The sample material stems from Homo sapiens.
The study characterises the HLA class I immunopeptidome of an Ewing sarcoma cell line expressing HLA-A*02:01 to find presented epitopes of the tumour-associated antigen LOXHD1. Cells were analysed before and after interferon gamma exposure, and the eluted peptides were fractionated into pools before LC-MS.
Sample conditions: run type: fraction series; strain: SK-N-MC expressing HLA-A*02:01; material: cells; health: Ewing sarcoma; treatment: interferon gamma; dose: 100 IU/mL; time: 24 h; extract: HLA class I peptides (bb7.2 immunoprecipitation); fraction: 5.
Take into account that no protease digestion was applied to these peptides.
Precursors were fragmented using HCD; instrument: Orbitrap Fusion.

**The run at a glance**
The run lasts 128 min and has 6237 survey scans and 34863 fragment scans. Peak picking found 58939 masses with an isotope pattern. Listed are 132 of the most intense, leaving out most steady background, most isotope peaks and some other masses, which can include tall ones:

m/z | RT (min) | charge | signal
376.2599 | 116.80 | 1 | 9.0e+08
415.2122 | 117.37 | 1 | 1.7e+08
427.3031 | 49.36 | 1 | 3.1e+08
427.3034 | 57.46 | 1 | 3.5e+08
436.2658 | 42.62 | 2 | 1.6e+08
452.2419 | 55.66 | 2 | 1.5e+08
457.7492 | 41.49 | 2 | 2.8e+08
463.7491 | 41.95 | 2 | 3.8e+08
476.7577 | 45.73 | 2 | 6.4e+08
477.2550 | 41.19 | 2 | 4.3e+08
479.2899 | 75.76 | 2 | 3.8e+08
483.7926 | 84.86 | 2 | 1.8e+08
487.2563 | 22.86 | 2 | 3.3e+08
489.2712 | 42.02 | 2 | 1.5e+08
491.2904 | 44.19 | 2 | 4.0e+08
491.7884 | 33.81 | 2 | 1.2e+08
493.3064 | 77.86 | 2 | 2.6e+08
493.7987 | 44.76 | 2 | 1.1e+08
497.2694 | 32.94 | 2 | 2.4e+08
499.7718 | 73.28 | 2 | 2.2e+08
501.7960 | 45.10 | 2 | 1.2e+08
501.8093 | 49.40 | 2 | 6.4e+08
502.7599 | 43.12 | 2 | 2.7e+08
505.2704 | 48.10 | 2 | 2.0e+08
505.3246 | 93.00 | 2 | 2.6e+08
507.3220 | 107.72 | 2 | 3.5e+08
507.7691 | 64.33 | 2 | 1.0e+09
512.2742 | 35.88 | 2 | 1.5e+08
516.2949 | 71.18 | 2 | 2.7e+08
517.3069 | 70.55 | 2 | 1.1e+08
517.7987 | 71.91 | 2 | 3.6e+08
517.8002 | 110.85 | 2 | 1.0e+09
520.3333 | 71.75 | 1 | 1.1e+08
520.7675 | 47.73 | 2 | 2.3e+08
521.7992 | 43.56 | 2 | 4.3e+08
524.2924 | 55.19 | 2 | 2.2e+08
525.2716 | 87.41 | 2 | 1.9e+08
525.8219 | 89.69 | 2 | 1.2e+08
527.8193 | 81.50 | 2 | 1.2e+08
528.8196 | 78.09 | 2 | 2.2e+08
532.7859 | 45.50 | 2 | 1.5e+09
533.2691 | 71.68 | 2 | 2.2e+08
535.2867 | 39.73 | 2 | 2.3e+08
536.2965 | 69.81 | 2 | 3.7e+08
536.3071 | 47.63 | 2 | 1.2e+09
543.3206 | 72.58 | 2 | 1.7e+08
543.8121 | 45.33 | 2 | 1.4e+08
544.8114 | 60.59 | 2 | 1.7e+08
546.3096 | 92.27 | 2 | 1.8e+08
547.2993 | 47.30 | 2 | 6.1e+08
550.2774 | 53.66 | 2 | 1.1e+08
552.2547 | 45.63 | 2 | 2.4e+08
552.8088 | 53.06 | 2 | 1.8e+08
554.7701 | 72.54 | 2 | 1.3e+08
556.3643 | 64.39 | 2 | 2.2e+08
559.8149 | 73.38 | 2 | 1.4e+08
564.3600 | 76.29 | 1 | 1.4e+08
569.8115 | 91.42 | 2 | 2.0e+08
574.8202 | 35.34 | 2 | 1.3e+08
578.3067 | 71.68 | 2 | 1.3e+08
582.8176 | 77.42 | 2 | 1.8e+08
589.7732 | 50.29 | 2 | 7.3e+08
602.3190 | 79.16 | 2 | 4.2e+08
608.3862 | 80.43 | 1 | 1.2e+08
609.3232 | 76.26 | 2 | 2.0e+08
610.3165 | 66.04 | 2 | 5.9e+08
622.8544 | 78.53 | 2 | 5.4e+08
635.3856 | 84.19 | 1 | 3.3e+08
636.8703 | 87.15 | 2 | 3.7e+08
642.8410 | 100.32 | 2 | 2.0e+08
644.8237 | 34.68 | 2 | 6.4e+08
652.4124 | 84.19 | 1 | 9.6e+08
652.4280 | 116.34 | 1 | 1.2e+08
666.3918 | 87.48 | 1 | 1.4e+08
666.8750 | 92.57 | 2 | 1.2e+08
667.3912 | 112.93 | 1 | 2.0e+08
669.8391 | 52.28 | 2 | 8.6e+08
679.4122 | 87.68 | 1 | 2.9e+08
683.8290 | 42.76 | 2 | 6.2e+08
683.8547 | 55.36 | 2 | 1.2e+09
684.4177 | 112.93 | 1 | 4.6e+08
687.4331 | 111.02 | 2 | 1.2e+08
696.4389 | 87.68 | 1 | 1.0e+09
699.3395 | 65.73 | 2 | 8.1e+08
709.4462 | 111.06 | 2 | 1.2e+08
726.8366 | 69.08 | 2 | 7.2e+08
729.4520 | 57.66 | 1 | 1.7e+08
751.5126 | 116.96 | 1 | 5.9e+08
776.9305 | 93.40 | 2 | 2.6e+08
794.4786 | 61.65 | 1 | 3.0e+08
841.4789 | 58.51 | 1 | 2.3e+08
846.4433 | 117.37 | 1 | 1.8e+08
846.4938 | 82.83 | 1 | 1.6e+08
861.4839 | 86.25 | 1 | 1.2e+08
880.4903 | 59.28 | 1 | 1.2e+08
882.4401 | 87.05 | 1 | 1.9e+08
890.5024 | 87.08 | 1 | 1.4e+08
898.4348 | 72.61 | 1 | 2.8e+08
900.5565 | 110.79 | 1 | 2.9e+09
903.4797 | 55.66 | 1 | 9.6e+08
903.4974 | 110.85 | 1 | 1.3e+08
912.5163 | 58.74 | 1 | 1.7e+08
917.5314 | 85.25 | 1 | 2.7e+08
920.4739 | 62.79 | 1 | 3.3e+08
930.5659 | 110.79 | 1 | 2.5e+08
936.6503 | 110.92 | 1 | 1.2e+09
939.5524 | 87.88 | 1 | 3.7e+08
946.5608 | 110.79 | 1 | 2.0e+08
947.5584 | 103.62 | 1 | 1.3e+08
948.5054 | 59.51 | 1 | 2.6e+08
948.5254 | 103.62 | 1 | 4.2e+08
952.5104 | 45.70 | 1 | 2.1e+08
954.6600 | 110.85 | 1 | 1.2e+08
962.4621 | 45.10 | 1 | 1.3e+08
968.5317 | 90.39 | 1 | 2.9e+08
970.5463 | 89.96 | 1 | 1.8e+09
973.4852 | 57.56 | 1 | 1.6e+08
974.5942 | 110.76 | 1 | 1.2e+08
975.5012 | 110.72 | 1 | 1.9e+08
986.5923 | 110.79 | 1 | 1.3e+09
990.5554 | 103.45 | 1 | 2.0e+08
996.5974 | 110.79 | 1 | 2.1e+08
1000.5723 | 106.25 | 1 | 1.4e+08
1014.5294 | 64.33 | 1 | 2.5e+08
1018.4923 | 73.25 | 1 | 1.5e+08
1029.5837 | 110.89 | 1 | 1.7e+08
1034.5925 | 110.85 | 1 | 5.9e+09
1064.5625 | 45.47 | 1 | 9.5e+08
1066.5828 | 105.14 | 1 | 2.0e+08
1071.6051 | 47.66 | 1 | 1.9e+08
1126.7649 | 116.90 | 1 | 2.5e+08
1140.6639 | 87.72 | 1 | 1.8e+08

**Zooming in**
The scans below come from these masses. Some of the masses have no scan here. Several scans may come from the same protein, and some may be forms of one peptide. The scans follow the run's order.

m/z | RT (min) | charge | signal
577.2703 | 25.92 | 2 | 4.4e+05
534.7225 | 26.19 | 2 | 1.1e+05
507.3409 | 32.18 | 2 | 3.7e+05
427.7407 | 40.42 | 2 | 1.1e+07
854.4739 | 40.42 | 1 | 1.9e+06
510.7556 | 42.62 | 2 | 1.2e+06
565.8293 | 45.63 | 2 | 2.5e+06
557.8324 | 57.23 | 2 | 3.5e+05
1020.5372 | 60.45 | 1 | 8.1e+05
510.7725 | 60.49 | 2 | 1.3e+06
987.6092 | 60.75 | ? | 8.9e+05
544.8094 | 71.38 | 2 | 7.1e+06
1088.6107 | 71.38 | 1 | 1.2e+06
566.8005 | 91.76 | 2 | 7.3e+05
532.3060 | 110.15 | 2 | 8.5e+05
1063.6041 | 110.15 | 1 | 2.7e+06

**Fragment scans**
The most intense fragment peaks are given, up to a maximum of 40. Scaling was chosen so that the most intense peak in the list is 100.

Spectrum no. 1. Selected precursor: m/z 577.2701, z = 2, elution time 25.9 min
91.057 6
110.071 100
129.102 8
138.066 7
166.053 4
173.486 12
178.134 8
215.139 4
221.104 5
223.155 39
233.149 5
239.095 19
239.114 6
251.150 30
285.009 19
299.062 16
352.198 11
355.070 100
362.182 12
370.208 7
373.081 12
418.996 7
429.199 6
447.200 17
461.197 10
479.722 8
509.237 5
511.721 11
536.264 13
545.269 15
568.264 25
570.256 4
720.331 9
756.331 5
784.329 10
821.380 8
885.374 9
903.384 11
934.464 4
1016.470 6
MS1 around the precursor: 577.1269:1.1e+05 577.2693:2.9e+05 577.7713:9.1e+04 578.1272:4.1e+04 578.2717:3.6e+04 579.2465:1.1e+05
Likeliest peptide: HLEEM(ox)QHTI
ID confidence: 99%
Lower-ranked matches: none
Protein: Rho guanine nucleotide exchange factor 1 (ARHGEF1, Q92888)
Marked peaks: 110.071 = H immonium, 215.139 = y2-H2O, 221.104 = internal HT-H2O, 223.155 = a2, 233.149 = y2, 239.114 = internal HT, 251.150 = b2, 352.198 = a3, 362.182 = b3-H2O, 370.208 = y3, 461.197 = b7^2+, 509.237 = b4, 511.721 = b8^2+, 545.269 = p-CH4SO^2+, 568.264 = p-H2O^2+, 720.331 = b6-CH4SO, 756.331 = y6-H2O, 784.329 = b6, 885.374 = y7-H2O, 903.384 = y7, 1016.470 = y8

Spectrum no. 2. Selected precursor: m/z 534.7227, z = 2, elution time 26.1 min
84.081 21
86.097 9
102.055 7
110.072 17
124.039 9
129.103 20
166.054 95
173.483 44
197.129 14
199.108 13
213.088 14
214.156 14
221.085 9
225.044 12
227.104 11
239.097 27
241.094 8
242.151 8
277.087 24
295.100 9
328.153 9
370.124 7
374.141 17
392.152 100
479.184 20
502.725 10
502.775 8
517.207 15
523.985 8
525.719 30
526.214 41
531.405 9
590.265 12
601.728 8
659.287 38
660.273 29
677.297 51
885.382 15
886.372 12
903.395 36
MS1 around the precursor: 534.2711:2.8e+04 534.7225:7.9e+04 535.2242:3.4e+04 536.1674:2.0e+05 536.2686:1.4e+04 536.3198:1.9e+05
Likeliest peptide: TPEFMAPEM(ox)
ID confidence: 99%
Lower-ranked matches: none
Protein: Serine/threonine-protein kinase WNK3 (WNK3, Q9BYP7) (or a close relative)
Marked peaks: 102.055 = E immonium, 166.054 = y1, 199.108 = b2, 227.104 = internal PE, 277.087 = y2-H2O, 295.100 = y2, 328.153 = b3, 374.141 = y3-H2O, 392.152 = y3, 502.725 = p-CH4SO^2+, 525.719 = p-H2O^2+, 526.214 = p-NH3^2+, 659.287 = b6-H2O, 677.297 = b6, 885.382 = b8-H2O, 903.395 = b8

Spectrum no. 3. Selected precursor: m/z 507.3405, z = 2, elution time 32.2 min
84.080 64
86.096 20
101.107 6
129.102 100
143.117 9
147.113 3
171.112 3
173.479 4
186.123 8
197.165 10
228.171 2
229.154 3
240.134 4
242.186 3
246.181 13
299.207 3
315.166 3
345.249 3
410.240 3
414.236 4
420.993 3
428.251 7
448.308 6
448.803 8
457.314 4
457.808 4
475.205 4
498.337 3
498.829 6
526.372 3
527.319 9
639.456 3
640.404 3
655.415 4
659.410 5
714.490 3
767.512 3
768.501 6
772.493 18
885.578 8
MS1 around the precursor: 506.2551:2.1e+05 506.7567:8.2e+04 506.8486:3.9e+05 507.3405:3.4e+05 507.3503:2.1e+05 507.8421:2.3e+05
Likeliest peptide: KILGKEVKV
ID confidence: 55%
Lower-ranked matches: KIIGKVEKV, 40%
The fragments do not clearly separate these candidates.
Protein: Nucleolysin TIAR (TIAL1, Q01085), if the peptide is right
Marked peaks, assuming the first: 84.080 = K-NH3 immonium, 86.096 = L/I immonium, 101.107 = a1, 228.171 = y2-H2O, 229.154 = y2-NH3, 242.186 = b2, 246.181 = y2, 315.166 = internal GKE, 345.249 = y3, 414.236 = internal GKEV, 428.251 = internal LGKE, 448.803 = b8^2+, 498.337 = p-H2O^2+, 498.829 = p-NH3^2+, 659.410 = y6, 768.501 = b7, 772.493 = y7, 885.578 = y8
Apparently also in the isolation window: GLKKVIQKV, 2+, precursor 506.85. Ions: 171.112 = b2, 299.207 = b3, 526.372 = b5, 639.456 = b6, 714.490 = y6, 767.512 = b7

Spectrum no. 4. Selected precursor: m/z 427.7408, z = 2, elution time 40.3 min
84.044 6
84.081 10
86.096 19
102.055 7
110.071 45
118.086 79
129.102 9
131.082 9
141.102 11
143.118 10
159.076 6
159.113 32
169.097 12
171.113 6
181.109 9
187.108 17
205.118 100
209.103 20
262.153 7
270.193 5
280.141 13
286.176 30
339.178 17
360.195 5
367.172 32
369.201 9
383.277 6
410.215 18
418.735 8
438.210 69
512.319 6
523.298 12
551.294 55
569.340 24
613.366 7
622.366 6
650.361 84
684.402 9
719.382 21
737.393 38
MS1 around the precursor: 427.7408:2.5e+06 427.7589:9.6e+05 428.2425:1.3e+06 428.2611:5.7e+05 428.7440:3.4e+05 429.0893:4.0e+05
Likeliest peptide: SAAHAIVSV
ID confidence: 99%
Lower-ranked matches: none
Protein: Nucleolysin TIAR (TIAL1, Q01085) (or a close relative)
Marked peaks: 86.096 = L/I immonium, 110.071 = H immonium, 118.086 = y1, 131.082 = a2, 159.076 = b2, 181.109 = internal AH-CO, 187.108 = y2-H2O, 205.118 = y2, 209.103 = internal AH, 280.141 = internal AAH, 286.176 = y3-H2O, 339.178 = a4, 360.195 = b8-H2O^2+, 367.172 = b4, 369.201 = b8^2+, 410.215 = a5, 418.735 = p-H2O^2+, 438.210 = b5, 523.298 = a6, 551.294 = b6, 622.366 = a7, 650.361 = b7, 719.382 = b8-H2O, 737.393 = b8

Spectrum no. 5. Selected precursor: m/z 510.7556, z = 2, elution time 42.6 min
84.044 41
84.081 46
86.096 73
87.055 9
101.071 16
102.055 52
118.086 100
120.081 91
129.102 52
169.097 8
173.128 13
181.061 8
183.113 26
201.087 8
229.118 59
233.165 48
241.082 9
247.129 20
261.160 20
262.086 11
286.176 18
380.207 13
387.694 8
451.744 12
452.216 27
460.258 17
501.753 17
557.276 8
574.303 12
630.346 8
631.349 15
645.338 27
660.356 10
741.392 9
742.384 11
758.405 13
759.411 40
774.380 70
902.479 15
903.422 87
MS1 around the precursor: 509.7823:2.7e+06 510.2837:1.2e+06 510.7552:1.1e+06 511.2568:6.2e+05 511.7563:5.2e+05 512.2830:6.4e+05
Likeliest peptide: KMSINAEEV
ID confidence: 99%
Lower-ranked matches: none
Protein: Sodium/potassium-transporting ATPase subunit alpha-1 (ATP1A1, P05023)
Marked peaks: 84.044 = E-H2O immonium, 84.081 = K-NH3 immonium, 86.096 = L/I immonium, 87.055 = N immonium, 102.055 = E immonium, 118.086 = y1, 201.087 = internal AE, 229.118 = y2-H2O, 247.129 = y2, 387.694 = b7^2+, 452.216 = b8^2+, 460.258 = b4, 501.753 = p-H2O^2+, 557.276 = b5-NH3, 574.303 = b5, 645.338 = b6, 774.380 = b7, 903.422 = b8

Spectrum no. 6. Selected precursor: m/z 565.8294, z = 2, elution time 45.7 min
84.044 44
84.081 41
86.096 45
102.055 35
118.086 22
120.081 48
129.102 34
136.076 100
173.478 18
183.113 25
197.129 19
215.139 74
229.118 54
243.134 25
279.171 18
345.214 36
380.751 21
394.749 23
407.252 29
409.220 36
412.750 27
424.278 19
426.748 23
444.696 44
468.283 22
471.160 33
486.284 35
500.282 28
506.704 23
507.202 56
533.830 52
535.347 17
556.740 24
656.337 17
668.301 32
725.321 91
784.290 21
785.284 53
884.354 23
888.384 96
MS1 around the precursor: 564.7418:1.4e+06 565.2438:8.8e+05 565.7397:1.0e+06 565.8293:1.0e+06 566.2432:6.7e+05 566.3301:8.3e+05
Likeliest peptide: RLHKAM(ox)VFL
ID confidence: 90%
Lower-ranked matches: none
Protein: Fatty acyl-CoA reductase 1 (FAR1, Q8WVX9)
Marked peaks: 84.081 = K-NH3 immonium, 86.096 = L/I immonium, 120.081 = F immonium, 279.171 = y2, 407.252 = b3, 426.748 = b7^2+, 500.282 = b8^2+, 533.830 = p-CH4SO^2+, 535.347 = b4
Apparently also in the isolation window: EIYGGSDSRF, 2+, precursor 565.76. Ions: 243.134 = b2, 409.220 = y3, 668.301 = y6, 725.321 = y7, 888.384 = y8

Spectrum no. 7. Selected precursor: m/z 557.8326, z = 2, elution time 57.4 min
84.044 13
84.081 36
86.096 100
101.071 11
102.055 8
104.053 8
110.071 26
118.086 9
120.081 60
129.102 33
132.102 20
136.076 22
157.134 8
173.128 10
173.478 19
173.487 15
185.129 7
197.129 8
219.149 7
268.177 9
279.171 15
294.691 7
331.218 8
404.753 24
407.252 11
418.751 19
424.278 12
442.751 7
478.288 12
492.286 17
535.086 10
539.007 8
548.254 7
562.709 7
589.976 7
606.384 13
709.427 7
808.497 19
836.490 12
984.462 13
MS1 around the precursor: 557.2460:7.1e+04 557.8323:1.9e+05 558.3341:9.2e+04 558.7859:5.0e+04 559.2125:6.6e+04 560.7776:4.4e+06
Relative to scan 6, the neutral mass is about 15.99 Da lighter. Shared peaks include that scan's b3 and y2. Moved by the same mass, divided by the ion's charge: that scan's b7^2+ to 418.751, b8^2+ to 492.286.
Likeliest peptide: RLHKAMVFL
ID confidence: 98%
Lower-ranked matches: none
Protein: Fatty acyl-CoA reductase 1 (FAR1, Q8WVX9)
Marked peaks: 84.081 = K-NH3 immonium, 86.096 = L/I immonium, 104.053 = M immonium, 110.071 = H immonium, 120.081 = F immonium, 132.102 = y1, 268.177 = b4^2+, 279.171 = y2, 294.691 = b5-H2O^2+, 407.252 = b3, 418.751 = b7^2+, 492.286 = b8^2+, 606.384 = b5, 808.497 = a7, 836.490 = b7

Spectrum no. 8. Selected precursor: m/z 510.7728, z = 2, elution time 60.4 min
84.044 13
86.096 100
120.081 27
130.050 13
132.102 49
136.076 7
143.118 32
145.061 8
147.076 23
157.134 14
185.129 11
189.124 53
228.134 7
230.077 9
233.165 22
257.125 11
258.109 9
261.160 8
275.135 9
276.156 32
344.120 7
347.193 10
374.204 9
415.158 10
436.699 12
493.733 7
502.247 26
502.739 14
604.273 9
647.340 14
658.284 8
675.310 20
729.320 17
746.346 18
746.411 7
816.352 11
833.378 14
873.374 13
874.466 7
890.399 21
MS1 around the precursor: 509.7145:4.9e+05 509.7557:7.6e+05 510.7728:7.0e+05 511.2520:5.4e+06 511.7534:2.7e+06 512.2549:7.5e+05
Likeliest peptide: ALAEYVVQQ
ID confidence: 99%
Lower-ranked matches: none
Protein: Fatty acyl-CoA reductase 1 (FAR1, Q8WVX9)
Marked peaks: 84.044 = E-H2O immonium, 86.096 = L/I immonium, 130.050 = y1-NH3, 136.076 = Y immonium, 147.076 = y1, 157.134 = a2, 185.129 = b2, 257.125 = y2-H2O, 258.109 = y2-NH3, 275.135 = y2, 374.204 = y3, 647.340 = b6, 746.411 = b7, 874.466 = b8

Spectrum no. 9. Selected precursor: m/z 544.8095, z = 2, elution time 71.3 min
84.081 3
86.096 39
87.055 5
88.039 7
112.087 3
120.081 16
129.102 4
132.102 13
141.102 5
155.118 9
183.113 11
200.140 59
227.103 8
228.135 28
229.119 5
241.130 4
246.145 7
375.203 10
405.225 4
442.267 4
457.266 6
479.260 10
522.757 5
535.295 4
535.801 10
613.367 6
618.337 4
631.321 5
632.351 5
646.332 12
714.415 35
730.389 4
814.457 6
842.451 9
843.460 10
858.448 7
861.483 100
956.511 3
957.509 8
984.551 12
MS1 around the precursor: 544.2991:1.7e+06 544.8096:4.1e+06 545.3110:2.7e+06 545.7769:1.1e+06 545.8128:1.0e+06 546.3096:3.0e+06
Likeliest peptide: NLFTRPEVL
ID confidence: 99%
Lower-ranked matches: none
Protein: Ubiquitin carboxyl-terminal hydrolase 19 (USP19, O94966)
Marked peaks: 86.096 = L/I immonium, 87.055 = a1, 112.087 = R-NH3 immonium, 120.081 = F immonium, 132.102 = y1, 200.140 = a2, 227.103 = internal PE, 228.135 = b2, 229.119 = internal EV, 375.203 = b3, 405.225 = internal FTR, 457.266 = y4, 479.260 = b8^2+, 535.801 = p-H2O^2+, 613.367 = y5, 632.351 = b5, 714.415 = y6, 858.448 = b7, 861.483 = y7, 957.509 = b8

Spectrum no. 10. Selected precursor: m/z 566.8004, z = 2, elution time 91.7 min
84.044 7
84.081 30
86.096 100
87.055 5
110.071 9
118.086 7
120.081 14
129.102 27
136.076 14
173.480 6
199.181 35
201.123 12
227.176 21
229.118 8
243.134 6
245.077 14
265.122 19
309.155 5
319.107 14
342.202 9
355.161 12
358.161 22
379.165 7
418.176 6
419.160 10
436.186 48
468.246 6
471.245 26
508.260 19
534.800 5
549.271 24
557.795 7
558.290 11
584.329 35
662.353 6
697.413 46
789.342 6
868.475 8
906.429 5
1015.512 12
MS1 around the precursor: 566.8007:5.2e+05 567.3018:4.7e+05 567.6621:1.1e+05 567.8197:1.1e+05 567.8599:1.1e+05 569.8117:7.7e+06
Likeliest peptide: ILDELLGNM(ox)V
ID confidence: 99%
Lower-ranked matches: none
Protein: Interferon regulatory factor 3 (IRF3, Q14653)
Marked peaks: 84.044 = E-H2O immonium, 86.096 = L/I immonium, 87.055 = N immonium, 118.086 = y1, 199.181 = a2, 201.123 = y2-CH4SO, 227.176 = b2, 229.118 = internal LD, 243.134 = internal EL, 245.077 = internal DE, 265.122 = y2, 319.107 = internal GNM(ox), 342.202 = b3, 358.161 = internal LDE, 379.165 = y3, 418.176 = y4-H2O, 419.160 = y4-NH3, 436.186 = y4, 471.245 = b4, 534.800 = p-CH4SO^2+, 549.271 = y5, 557.795 = p-H2O^2+, 558.290 = p-NH3^2+, 584.329 = b5, 662.353 = y6, 697.413 = b6, 868.475 = b8, 906.429 = y8, 1015.512 = b9

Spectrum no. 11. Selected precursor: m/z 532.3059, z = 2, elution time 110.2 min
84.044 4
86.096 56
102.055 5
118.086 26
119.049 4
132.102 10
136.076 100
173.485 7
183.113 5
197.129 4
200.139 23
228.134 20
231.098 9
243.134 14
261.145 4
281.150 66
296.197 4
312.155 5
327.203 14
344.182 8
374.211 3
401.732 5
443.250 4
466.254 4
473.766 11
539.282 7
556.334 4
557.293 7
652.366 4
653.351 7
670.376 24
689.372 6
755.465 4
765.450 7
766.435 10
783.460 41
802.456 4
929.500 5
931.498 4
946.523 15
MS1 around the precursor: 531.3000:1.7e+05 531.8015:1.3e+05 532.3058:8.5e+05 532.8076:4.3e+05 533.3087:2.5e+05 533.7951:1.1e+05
Likeliest peptide: NLVTELIYV
ID confidence: 99%
Lower-ranked matches: none
Protein: Phospholipase D1 (PLD1, Q13393)
Marked peaks: 84.044 = E-H2O immonium, 86.096 = L/I immonium, 102.055 = E immonium, 118.086 = y1, 136.076 = Y immonium, 200.139 = a2, 228.134 = b2, 231.098 = internal TE, 243.134 = internal EL, 281.150 = y2, 327.203 = b3, 344.182 = internal TEL, 443.250 = internal LVTE, 539.282 = b5-H2O, 557.293 = b5, 652.366 = b6-H2O, 653.351 = b6-NH3, 670.376 = b6, 755.465 = a7, 765.450 = b7-H2O, 766.435 = b7-NH3, 783.460 = b7, 929.500 = b8-NH3, 946.523 = b8

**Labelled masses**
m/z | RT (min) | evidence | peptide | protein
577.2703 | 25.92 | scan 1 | HLEEM(ox)QHTI | ARHGEF1
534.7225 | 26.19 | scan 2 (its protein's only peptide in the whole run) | TPEFMAPEM(ox) | WNK3 (or a close relative) (rests on one peptide)
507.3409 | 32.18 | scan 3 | KILGKEVKV (uncertain) | TIAL1, if the peptide is right
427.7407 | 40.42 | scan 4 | SAAHAIVSV | TIAL1 (or a close relative)
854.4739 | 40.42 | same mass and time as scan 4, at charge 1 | SAAHAIVSV | TIAL1 (or a close relative)
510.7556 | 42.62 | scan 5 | KMSINAEEV | ATP1A1
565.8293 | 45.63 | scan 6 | RLHKAM(ox)VFL | FAR1
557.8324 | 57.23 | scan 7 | RLHKAMVFL | FAR1
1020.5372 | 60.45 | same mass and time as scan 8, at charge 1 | ALAEYVVQQ | FAR1
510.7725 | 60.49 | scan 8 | ALAEYVVQQ | FAR1
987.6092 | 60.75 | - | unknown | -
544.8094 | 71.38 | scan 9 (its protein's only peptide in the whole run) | NLFTRPEVL | USP19 (rests on one peptide)
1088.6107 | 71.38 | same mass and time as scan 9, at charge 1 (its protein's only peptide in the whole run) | NLFTRPEVL | USP19 (rests on one peptide)
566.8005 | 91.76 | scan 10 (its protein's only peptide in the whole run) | ILDELLGNM(ox)V | IRF3 (rests on one peptide)
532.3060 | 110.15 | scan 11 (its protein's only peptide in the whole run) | NLVTELIYV | PLD1 (rests on one peptide)
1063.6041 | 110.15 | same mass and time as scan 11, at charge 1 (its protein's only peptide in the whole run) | NLVTELIYV | PLD1 (rests on one peptide)

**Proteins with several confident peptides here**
- Scans 6, 7 and 8: 2 peptides of Fatty acyl-CoA reductase 1 (FAR1, Q8WVX9). These scans cover residues 209-217 and 383-391 of its 515 residues.